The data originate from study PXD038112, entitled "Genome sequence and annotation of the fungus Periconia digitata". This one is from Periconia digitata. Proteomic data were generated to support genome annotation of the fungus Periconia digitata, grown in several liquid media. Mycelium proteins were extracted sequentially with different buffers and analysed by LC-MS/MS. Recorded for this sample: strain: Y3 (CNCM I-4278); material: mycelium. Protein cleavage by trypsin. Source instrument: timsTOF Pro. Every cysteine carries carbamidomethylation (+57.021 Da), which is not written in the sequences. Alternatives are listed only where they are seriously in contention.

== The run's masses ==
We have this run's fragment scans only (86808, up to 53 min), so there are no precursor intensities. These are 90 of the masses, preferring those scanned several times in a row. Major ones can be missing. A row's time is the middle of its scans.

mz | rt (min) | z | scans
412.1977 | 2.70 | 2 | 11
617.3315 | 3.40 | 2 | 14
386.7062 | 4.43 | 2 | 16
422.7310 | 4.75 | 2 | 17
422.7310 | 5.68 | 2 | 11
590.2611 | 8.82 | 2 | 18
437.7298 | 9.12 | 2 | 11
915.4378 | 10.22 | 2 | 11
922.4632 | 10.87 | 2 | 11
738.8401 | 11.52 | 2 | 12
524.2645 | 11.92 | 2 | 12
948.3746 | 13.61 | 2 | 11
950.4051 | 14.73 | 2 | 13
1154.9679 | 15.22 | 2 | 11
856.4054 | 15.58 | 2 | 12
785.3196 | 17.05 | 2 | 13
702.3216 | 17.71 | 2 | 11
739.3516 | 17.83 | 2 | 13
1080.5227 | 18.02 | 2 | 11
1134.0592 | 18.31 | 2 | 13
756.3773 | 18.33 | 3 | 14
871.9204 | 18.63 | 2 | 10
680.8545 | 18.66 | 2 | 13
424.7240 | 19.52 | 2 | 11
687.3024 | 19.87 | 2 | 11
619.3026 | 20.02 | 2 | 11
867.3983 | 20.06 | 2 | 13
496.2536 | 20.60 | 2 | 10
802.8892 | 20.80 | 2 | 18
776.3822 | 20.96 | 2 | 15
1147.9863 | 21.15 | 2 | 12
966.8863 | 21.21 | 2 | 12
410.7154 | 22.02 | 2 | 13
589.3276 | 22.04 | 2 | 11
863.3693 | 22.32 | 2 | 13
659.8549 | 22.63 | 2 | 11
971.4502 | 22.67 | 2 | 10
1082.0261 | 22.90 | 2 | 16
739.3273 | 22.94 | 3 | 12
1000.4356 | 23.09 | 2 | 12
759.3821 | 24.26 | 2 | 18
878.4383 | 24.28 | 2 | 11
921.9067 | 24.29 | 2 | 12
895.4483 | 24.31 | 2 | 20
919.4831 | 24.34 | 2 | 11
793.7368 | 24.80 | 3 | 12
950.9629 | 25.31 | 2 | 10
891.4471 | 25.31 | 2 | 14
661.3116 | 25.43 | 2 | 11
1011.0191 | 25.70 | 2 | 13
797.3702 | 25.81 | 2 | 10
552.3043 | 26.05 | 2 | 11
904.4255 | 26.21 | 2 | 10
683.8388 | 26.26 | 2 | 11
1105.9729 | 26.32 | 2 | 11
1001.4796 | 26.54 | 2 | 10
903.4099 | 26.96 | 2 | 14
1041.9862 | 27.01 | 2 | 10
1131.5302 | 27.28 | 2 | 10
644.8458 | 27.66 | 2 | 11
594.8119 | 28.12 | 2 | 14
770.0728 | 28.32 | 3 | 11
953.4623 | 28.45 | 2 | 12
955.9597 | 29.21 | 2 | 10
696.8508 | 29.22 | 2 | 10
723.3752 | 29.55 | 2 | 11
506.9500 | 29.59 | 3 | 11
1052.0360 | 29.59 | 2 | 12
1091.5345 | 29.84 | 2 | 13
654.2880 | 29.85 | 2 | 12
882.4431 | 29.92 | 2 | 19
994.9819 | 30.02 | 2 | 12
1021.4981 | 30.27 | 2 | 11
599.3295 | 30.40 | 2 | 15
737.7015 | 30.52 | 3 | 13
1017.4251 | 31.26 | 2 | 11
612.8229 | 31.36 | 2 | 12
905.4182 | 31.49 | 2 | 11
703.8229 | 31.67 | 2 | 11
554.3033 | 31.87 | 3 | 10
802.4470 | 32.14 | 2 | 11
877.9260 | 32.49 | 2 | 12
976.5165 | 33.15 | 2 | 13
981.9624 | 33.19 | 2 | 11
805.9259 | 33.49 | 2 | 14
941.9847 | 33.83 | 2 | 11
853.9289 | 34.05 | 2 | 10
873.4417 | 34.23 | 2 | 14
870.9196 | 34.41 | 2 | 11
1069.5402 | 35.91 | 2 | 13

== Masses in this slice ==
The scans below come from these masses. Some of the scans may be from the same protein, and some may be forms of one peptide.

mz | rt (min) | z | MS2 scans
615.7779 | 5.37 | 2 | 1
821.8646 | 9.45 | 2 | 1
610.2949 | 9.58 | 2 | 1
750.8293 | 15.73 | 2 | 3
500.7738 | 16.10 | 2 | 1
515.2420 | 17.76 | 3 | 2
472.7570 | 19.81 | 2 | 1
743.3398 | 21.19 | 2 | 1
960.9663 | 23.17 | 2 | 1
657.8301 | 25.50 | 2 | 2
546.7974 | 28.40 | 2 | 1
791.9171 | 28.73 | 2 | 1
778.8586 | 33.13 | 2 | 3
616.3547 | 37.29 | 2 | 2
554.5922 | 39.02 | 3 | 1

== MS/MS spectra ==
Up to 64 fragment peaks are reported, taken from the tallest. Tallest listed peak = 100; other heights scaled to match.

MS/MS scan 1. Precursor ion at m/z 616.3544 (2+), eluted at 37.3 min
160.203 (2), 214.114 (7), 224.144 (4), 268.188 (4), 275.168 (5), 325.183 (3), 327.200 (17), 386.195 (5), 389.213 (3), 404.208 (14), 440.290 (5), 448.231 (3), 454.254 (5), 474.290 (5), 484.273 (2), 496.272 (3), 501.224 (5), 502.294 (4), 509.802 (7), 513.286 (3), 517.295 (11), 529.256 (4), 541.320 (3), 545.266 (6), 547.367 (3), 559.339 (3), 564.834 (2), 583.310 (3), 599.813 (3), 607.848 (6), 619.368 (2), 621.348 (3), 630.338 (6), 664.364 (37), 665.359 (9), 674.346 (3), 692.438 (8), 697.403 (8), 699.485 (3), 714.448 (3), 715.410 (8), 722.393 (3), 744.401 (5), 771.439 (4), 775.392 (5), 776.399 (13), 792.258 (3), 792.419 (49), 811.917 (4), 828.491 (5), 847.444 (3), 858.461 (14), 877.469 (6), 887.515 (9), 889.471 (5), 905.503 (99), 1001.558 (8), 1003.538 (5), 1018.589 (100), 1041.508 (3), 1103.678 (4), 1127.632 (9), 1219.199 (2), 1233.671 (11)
Sequence: NVLLQFLEQK
Confidence: 99%
Competing matches: -
Source protein: GRIP domain-containing protein (PDIGIT_LOCUS13170, A0A9W4UTF3)
Peak labels: 275.168 [y2]; 404.208 [y3]; 517.295 [y4]; 664.364 [y5]; 792.419 [y6]; 905.503 [y7]; 1018.589 [y8]; 509.802 [y8(2+)]; 559.339 [y9(2+)]; 214.114 [b2]; 327.200 [b3]; 440.290 [b4]; 715.410 [b6]; 828.491 [b7]; 386.195 [y3-H2O]; 775.392 [y6-NH3]; 1001.558 [y8-NH3]; 697.403 [b6-H2O]; 607.848 [p-NH3(2+)]; 389.213 [internal LQF]

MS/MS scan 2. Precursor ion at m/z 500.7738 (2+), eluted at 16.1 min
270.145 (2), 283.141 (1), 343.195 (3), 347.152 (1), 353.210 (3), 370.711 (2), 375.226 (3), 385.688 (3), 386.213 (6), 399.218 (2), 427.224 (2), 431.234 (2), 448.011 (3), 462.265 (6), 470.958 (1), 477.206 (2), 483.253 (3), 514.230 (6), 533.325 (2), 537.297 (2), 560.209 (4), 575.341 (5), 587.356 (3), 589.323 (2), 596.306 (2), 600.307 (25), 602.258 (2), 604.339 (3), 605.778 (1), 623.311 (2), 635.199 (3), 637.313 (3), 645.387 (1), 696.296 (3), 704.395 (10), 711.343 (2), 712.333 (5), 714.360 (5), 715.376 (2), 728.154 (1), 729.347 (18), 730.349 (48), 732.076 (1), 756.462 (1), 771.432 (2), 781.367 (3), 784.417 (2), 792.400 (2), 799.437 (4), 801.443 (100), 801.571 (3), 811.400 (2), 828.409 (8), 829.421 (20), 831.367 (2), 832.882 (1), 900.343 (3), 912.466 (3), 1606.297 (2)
Sequence: AQPELSSLR
Confidence: 70%
Competing matches: -
Source protein: GRIP domain-containing protein (PDIGIT_LOCUS13170, A0A9W4UTF3), if the peptide is right
Peak labels: 462.265 [y4]; 575.341 [y5]; 704.395 [y6]; 801.443 [y7]; 784.417 [y7-NH3]; 912.466 [y8-NH3]

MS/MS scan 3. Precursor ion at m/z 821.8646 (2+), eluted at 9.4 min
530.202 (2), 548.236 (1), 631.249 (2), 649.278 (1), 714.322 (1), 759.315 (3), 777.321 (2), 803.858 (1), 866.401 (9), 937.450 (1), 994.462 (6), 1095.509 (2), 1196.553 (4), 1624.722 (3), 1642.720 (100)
Sequence: TDETTTGAPAEDAAHR
Confidence: 90%
Competing matches: -
Source protein: Nucleolar protein 12 (PDIGIT_LOCUS4649, A0A9W4U941)
Peak labels: 866.401 [y8]; 937.450 [y9]; 994.462 [y10]; 1095.509 [y11]; 1196.553 [y12]; 777.321 [b8]; 530.202 [b5-H2O]; 631.249 [b6-H2O]; 759.315 [b8-H2O]; 1642.720 [p]

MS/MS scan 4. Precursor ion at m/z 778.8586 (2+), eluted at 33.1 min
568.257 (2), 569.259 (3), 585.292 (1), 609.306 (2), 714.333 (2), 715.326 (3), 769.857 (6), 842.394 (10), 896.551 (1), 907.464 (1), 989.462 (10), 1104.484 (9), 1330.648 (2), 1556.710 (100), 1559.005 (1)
Sequence: [Gln->pyro-Glu]-QDLLDFGAEHTEAK
Confidence: 90%
Competing matches: -
Source protein: GRIP domain-containing protein (PDIGIT_LOCUS13170, A0A9W4UTF3)
Peak labels: 585.292 [y5]; 714.333 [y6]; 842.394 [y8]; 989.462 [y9]; 1104.484 [y10]; 1330.648 [y12]; 568.257 [b5]; 715.326 [b6]; 769.857 [p-H2O(2+)]; 1556.710 [p]

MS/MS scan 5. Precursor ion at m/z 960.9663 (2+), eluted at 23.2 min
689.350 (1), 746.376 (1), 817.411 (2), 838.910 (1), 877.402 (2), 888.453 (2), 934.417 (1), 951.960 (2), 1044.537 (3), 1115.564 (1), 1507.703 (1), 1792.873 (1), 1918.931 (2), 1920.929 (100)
Sequence: AGPSTYTGAAGVAAGGTDAIGR
Confidence: 90%
Competing matches: -
Source protein: Kelch repeat-containing protein (PDIGIT_LOCUS8091, A0A9W4XRM9)
Peak labels: 689.350 [y7]; 746.376 [y8]; 817.411 [y9]; 888.453 [y10]; 1044.537 [y12]; 1115.564 [y13]; 1792.873 [y20]; 877.402 [b10]; 934.417 [b11]; 951.960 [p-H2O(2+)]; 1920.929 [p]

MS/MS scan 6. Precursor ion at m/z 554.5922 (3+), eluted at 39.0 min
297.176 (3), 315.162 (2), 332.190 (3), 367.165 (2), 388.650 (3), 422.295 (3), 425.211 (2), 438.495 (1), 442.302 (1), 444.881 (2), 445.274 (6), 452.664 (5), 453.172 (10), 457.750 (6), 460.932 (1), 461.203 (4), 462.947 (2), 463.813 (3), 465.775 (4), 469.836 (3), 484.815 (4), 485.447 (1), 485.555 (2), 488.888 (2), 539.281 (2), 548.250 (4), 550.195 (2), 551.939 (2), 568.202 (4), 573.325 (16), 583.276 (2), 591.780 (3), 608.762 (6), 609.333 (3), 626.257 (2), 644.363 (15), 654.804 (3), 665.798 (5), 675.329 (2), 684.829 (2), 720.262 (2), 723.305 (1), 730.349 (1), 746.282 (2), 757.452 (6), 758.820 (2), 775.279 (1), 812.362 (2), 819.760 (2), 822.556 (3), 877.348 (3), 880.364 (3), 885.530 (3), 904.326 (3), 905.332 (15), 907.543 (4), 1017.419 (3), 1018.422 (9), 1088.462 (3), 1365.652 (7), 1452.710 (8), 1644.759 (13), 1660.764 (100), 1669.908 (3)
Sequence: no confident match

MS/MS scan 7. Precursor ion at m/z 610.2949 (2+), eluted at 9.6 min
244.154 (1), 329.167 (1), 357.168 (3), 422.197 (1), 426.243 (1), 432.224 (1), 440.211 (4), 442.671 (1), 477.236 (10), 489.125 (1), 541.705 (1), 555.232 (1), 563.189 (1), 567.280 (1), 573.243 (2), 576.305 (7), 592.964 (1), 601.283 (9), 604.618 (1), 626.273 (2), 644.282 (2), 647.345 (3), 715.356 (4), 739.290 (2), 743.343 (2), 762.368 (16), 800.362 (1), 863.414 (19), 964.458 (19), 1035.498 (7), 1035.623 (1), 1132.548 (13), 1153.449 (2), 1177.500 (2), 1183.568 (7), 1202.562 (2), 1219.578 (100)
Sequence: SPATTDAVGSTGR
Confidence: 99%
Competing matches: -
Source protein: Uncharacterized protein (PDIGIT_LOCUS5771, A0A9W4UD58)
Peak labels: 477.236 [y5]; 576.305 [y6]; 647.345 [y7]; 762.368 [y8]; 863.414 [y9]; 964.458 [y10]; 1035.498 [y11]; 1132.548 [y12]; 357.168 [b4]; 573.243 [b6]; 644.282 [b7]; 743.343 [b8]; 800.362 [b9]; 440.211 [b5-H2O]; 555.232 [b6-H2O]; 626.273 [b7-H2O]; 715.356 [a8]; 601.283 [p-H2O(2+)]; 1219.578 [p]

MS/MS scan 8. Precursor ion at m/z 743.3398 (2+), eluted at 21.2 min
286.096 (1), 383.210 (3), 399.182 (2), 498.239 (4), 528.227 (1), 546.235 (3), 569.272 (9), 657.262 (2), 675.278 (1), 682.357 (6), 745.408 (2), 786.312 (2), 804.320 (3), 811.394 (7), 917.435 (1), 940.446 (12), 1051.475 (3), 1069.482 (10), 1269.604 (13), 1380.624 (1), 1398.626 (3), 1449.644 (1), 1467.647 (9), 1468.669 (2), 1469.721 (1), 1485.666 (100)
Sequence: SESLEEELADAHR
Confidence: 99%
Competing matches: -
Source protein: GRIP domain-containing protein (PDIGIT_LOCUS13170, A0A9W4UTF3)
Peak labels: 383.210 [y3]; 498.239 [y4]; 569.272 [y5]; 682.357 [y6]; 811.394 [y7]; 940.446 [y8]; 1069.482 [y9]; 1269.604 [y11]; 1398.626 [y12]; 546.235 [b5]; 675.278 [b6]; 804.320 [b7]; 1051.475 [y9-H2O]; 1380.624 [y12-H2O]; 286.096 [b3-H2O]; 399.182 [b4-H2O]; 528.227 [b5-H2O]; 657.262 [b6-H2O]; 786.312 [b7-H2O]; 1485.666 [p]

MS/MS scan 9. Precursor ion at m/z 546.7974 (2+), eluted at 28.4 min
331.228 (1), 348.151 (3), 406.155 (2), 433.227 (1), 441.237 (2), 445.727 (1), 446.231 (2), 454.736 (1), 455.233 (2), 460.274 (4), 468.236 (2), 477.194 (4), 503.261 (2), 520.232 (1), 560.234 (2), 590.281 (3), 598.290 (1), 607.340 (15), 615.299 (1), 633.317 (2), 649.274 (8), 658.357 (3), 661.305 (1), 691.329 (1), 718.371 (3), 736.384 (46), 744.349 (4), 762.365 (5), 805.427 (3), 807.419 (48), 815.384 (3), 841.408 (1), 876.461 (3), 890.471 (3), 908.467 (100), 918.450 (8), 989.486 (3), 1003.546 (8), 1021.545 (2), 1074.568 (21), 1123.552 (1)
Sequence: ALTAEFEALK
Confidence: 99%
Competing matches: -
Source protein: GRIP domain-containing protein (PDIGIT_LOCUS13170, A0A9W4UTF3)
Peak labels: 331.228 [y3]; 460.274 [y4]; 607.340 [y5]; 736.384 [y6]; 807.419 [y7]; 908.467 [y8]; 454.736 [y8(2+)]; 1021.545 [y9]; 633.317 [b6]; 762.365 [b7]; 718.371 [y6-H2O]; 445.727 [y8-H2O(2+)]; 1003.546 [y9-H2O]; 468.236 [b5-H2O]; 615.299 [b6-H2O]; 744.349 [b7-H2O]; 815.384 [b8-H2O]; 348.151 [internal AEF]; 406.155 [internal EFE]; 477.194 [internal AEFE]

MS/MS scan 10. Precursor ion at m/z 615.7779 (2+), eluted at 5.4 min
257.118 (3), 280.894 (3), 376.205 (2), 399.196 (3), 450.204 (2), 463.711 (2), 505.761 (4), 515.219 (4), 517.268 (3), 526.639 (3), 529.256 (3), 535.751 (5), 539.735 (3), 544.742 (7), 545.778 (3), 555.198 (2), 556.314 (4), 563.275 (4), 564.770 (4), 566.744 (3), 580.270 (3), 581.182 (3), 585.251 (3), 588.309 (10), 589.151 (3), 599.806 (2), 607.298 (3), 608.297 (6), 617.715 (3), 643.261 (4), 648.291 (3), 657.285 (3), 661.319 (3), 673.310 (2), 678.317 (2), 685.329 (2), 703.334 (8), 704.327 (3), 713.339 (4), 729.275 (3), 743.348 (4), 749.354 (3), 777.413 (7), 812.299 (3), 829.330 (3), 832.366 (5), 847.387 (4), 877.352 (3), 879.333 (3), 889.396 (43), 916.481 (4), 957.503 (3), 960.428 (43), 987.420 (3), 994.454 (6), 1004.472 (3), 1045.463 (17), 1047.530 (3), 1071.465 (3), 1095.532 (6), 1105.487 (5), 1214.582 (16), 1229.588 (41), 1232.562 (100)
Sequence: AAQAGEDANEVR
Confidence: 99%
Competing matches: -
Source protein: GRIP domain-containing protein (PDIGIT_LOCUS13170, A0A9W4UTF3)
Peak labels: 517.268 [y4]; 588.309 [y5]; 703.334 [y6]; 832.366 [y7]; 889.396 [y8]; 960.428 [y9]; 544.742 [y10(2+)]; 580.270 [y11(2+)]; 399.196 [b5]; 643.261 [b7]; 685.329 [y6-H2O]; 1071.465 [y10-NH3]; 535.751 [y10-H2O(2+)]

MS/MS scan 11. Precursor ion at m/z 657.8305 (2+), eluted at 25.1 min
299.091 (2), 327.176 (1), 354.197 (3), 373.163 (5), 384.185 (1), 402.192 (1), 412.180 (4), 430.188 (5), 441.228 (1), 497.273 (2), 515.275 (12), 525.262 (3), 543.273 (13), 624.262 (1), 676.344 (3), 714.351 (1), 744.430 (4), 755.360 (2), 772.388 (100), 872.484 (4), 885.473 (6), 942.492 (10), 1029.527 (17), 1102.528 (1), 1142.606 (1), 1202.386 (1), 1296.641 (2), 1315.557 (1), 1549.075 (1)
Sequence: DGLSGIPNDAVTR
Confidence: 90%
Competing matches: -
Source protein: Uncharacterized protein (PDIGIT_LOCUS5771, A0A9W4UD58)
Peak labels: 772.388 [y7]; 885.473 [y8]; 942.492 [y9]; 1029.527 [y10]; 1142.606 [y11]; 430.188 [b5]; 543.273 [b6]; 755.360 [y7-NH3]; 412.180 [b5-H2O]; 525.262 [b6-H2O]; 402.192 [a5]; 515.275 [a6]

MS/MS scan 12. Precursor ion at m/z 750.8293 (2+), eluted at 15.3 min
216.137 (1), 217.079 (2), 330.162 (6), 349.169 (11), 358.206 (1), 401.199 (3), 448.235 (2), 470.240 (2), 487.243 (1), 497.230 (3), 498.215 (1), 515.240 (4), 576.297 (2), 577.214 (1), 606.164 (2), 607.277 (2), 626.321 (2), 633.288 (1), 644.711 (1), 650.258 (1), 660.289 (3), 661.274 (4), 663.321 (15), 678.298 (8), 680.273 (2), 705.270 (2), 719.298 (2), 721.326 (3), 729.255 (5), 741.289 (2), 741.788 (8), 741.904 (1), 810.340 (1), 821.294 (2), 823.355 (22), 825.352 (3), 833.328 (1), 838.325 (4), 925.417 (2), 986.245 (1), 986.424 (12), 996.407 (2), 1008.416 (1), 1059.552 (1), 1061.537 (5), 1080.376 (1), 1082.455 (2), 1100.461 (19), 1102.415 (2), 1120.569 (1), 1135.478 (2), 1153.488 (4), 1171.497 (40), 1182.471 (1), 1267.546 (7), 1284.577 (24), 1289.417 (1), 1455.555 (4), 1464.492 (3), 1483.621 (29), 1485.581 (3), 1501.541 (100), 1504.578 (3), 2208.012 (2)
Sequence: SEIANYCSQVSDK
Confidence: 99%
Competing matches: -
Source protein: GRIP domain-containing protein (PDIGIT_LOCUS13170, A0A9W4UTF3)
Peak labels: 349.169 [y3]; 448.235 [y4]; 576.297 [y5]; 663.321 [y6]; 823.355 [y7]; 986.424 [y8]; 1100.461 [y9]; 1171.497 [y10]; 1284.577 [y11]; 217.079 [b2]; 330.162 [b3]; 401.199 [b4]; 515.240 [b5]; 678.298 [b6]; 838.325 [b7]; 1082.455 [y9-H2O]; 1153.488 [y10-H2O]; 1267.546 [y11-NH3]; 497.230 [b5-H2O]; 498.215 [b5-NH3]; 660.289 [b6-H2O]; 661.274 [b6-NH3]; 821.294 [b7-NH3]; 1135.478 [b10-NH3]; 487.243 [a5]; 810.340 [a7]

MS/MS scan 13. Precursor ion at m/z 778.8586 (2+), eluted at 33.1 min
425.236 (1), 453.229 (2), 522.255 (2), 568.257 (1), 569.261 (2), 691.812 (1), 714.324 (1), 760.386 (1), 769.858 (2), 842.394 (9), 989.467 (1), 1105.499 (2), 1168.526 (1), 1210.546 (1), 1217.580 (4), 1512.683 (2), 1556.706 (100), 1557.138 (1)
The same precursor as scan 4 and at about the same time. Shared peaks include scan 4's b5, y8 and y9.
Sequence: [Gln->pyro-Glu]-QDLLDFGAEHTEAK
Confidence: 90%
Competing matches: -
Source protein: GRIP domain-containing protein (PDIGIT_LOCUS13170, A0A9W4UTF3)
Peak labels: 842.394 [y8]; 989.467 [y9]; 1217.580 [y11]; 453.229 [b4]; 568.257 [b5]; 1210.546 [b11]; 425.236 [a4]; 769.858 [p-H2O(2+)]; 1556.706 [p]

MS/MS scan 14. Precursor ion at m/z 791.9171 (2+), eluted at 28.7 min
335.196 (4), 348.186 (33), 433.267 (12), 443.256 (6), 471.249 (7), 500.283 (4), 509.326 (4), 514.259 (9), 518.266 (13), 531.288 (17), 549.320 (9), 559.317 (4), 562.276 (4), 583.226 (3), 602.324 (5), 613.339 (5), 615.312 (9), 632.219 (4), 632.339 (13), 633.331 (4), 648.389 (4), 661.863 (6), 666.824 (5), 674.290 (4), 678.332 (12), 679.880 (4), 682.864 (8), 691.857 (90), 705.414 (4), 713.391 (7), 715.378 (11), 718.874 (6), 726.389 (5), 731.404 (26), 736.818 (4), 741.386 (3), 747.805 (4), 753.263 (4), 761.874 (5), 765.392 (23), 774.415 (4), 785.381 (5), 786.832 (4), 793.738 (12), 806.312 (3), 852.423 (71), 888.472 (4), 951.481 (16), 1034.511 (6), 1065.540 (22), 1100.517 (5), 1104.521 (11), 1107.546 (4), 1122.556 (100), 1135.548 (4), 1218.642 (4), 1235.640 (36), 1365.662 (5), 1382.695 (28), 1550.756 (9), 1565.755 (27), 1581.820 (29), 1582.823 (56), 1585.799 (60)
Sequence: TVFLGNVSSETITSK
Confidence: 99%
Competing matches: -
Source protein: Nucleolar protein 12 (PDIGIT_LOCUS4649, A0A9W4U941)
Peak labels: 335.196 [y3]; 549.320 [y5]; 765.392 [y7]; 852.423 [y8]; 951.481 [y9]; 1065.540 [y10]; 1122.556 [y11]; 1235.640 [y12]; 1382.695 [y13]; 691.857 [y13(2+)]; 741.386 [y14(2+)]; 348.186 [b3]; 632.339 [b6]; 731.404 [b7]; 1034.511 [b10]; 1135.548 [b11]; 1218.642 [y12-NH3]; 1365.662 [y13-NH3]; 682.864 [y13-H2O(2+)]; 443.256 [b4-H2O]; 500.283 [b5-H2O]; 615.312 [b6-NH3]; 713.391 [b7-H2O]; 1582.823 [p]

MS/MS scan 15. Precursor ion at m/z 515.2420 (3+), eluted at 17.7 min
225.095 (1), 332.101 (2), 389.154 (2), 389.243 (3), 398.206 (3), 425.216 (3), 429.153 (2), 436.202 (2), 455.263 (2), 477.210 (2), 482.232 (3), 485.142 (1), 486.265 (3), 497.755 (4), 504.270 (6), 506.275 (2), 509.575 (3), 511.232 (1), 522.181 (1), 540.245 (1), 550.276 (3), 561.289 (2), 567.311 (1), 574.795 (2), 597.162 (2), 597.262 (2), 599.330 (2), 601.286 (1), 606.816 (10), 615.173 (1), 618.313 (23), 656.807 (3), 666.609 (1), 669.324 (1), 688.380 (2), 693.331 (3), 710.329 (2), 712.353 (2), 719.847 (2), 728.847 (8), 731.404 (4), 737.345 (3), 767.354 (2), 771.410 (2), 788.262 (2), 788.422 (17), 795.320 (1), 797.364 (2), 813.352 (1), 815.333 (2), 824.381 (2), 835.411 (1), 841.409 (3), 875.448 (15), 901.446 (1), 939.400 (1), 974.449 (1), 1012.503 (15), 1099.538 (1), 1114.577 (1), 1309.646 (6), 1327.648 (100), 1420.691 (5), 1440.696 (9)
Sequence: SEDLSHSGLGGDTLR
Confidence: 99%
Competing matches: -
Source protein: Uncharacterized protein (PDIGIT_LOCUS5771, A0A9W4UD58)
Peak labels: 389.243 [y3]; 504.270 [y4]; 561.289 [y5]; 618.313 [y6]; 731.404 [y7]; 788.422 [y8]; 875.448 [y9]; 1012.503 [y10]; 1099.538 [y11]; 550.276 [y11(2+)]; 606.816 [y12(2+)]; 1327.648 [y13]; 728.847 [y14(2+)]; 332.101 [b3]; 486.265 [y4-H2O]; 601.286 [y6-NH3]; 771.410 [y8-NH3]; 497.755 [y10-H2O(2+)]; 1309.646 [y13-H2O]; 719.847 [y14-H2O(2+)]; 795.320 [b8-H2O]; 509.575 [p-NH3(3+)]; 225.095 [internal SH]

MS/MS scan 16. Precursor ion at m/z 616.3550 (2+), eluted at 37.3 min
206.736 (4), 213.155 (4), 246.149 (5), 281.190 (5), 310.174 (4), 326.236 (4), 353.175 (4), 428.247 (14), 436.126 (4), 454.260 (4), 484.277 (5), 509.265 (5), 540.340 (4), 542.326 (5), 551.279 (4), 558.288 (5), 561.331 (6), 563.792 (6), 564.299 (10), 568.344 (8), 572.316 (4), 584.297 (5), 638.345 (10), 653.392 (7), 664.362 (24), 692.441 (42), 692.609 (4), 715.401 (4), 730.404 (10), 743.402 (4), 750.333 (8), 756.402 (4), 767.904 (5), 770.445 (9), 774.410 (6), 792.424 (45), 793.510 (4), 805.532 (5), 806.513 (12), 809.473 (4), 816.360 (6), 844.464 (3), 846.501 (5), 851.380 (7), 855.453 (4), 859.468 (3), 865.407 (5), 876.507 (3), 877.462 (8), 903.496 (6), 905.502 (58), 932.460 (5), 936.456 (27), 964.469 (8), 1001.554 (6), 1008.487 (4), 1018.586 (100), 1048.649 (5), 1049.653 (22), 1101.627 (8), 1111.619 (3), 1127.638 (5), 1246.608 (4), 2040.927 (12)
Same precursor as scan 1 and at about the same time. The peaks in common include scan 1's b6, y5, y6, y7 and y8.
Sequence: NVLLQFLEQK
Confidence: 99%
Competing matches: -
Source protein: GRIP domain-containing protein (PDIGIT_LOCUS13170, A0A9W4UTF3)
Peak labels: 664.362 [y5]; 792.424 [y6]; 905.502 [y7]; 1018.586 [y8]; 568.344 [b5]; 715.401 [b6]; 774.410 [y6-H2O]; 1001.554 [y8-NH3]; 310.174 [b3-NH3]

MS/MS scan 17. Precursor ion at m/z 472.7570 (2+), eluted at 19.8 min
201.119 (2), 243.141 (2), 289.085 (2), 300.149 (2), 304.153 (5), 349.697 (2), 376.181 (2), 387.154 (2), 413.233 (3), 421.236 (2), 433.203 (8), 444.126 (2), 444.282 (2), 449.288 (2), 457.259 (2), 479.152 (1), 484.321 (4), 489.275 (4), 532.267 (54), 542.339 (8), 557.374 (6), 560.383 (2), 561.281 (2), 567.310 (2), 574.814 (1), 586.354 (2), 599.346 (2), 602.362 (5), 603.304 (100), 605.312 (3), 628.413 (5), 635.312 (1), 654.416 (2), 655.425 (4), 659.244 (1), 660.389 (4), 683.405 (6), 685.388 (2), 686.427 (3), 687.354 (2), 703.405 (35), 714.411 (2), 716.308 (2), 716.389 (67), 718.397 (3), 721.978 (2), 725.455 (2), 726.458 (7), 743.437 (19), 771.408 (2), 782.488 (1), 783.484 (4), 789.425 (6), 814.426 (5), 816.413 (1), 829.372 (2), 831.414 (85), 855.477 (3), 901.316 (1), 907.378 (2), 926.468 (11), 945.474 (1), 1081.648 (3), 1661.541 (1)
Sequence: LDIAVEER
Confidence: 99%
Competing matches: -
Source protein: GRIP domain-containing protein (PDIGIT_LOCUS13170, A0A9W4UTF3)
Peak labels: 433.203 [y3]; 532.267 [y4]; 603.304 [y5]; 716.389 [y6]; 831.414 [y7]; 413.233 [b4]; 349.697 [y6-H2O(2+)]; 201.119 [a2]

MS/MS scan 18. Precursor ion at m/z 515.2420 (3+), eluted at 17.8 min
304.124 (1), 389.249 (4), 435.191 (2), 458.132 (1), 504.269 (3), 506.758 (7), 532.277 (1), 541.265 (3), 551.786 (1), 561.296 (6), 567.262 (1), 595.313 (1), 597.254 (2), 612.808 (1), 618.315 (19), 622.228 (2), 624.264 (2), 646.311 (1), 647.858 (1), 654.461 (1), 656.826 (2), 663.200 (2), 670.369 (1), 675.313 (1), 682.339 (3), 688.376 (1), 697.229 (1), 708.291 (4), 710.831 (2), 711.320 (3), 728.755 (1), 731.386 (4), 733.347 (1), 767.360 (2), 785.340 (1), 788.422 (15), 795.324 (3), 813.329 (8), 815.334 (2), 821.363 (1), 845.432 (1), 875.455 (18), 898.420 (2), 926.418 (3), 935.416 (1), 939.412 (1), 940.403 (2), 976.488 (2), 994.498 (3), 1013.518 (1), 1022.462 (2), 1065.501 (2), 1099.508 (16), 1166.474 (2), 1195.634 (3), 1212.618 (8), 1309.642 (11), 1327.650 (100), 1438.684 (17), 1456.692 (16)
Same precursor as scan 15 and at about the same time. Recurring here: scan 15's y3, y4, y5, y6, y8, y9 and y13.
Sequence: SEDLSHSGLGGDTLR
Confidence: 99%
Competing matches: -
Source protein: Uncharacterized protein (PDIGIT_LOCUS5771, A0A9W4UD58)
Peak labels: 389.249 [y3]; 504.269 [y4]; 561.296 [y5]; 618.315 [y6]; 788.422 [y8]; 875.455 [y9]; 506.758 [y10(2+)]; 1212.618 [y12]; 1327.650 [y13]; 1456.692 [y14]; 813.329 [b8]; 926.418 [b9]; 994.498 [y10-H2O]; 541.265 [y11-H2O(2+)]; 1309.642 [y13-H2O]; 1438.684 [y14-H2O]; 795.324 [b8-H2O]; 1022.462 [b11-H2O]; 785.340 [a8]; 898.420 [a9]

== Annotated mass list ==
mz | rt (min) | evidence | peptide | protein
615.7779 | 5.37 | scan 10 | AAQAGEDANEVR | GRIP domain-containing protein (A0A9W4UTF3)
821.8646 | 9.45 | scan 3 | TDETTTGAPAEDAAHR | Nucleolar protein 12 (A0A9W4U941)
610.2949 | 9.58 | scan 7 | SPATTDAVGSTGR | Uncharacterized protein (A0A9W4UD58)
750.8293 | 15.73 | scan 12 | SEIANYCSQVSDK | GRIP domain-containing protein (A0A9W4UTF3)
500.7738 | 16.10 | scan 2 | AQPELSSLR (uncertain) | GRIP domain-containing protein (A0A9W4UTF3), if the peptide is right
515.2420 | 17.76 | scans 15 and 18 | SEDLSHSGLGGDTLR | Uncharacterized protein (A0A9W4UD58)
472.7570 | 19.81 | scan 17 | LDIAVEER | GRIP domain-containing protein (A0A9W4UTF3)
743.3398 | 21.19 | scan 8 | SESLEEELADAHR | GRIP domain-containing protein (A0A9W4UTF3)
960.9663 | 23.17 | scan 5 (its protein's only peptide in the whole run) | AGPSTYTGAAGVAAGGTDAIGR | Kelch repeat-containing protein (A0A9W4XRM9) (rests on one peptide)
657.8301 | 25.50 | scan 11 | DGLSGIPNDAVTR | Uncharacterized protein (A0A9W4UD58)
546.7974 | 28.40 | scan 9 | ALTAEFEALK | GRIP domain-containing protein (A0A9W4UTF3)
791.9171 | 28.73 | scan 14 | TVFLGNVSSETITSK | Nucleolar protein 12 (A0A9W4U941)
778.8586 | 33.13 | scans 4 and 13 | [Gln->pyro-Glu]-QDLLDFGAEHTEAK | GRIP domain-containing protein (A0A9W4UTF3)
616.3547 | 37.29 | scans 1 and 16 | NVLLQFLEQK | GRIP domain-containing protein (A0A9W4UTF3)
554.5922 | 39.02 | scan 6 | not assigned | -

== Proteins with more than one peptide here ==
- Scans 1, 4, 8, 9, 10, 12, 13, 16 and 17: 7 peptides of GRIP domain-containing protein (PDIGIT_LOCUS13170, A0A9W4UTF3). These scans cover residues 607-620, 663-672, 746-758, 881-893, 927-934, 994-1005 and 1105-1114 of its 1147 residues. Scan 2 may belong here too.
- Scans 3 and 14: 2 peptides of Nucleolar protein 12 (PDIGIT_LOCUS4649, A0A9W4U941). These scans cover residues 161-176 and 214-228 of its 539 residues.
- Scans 7, 11, 15 and 18: 3 peptides of Uncharacterized protein (PDIGIT_LOCUS5771, A0A9W4UD58). These scans cover residues 43-70 and 74-86 of its 99 residues.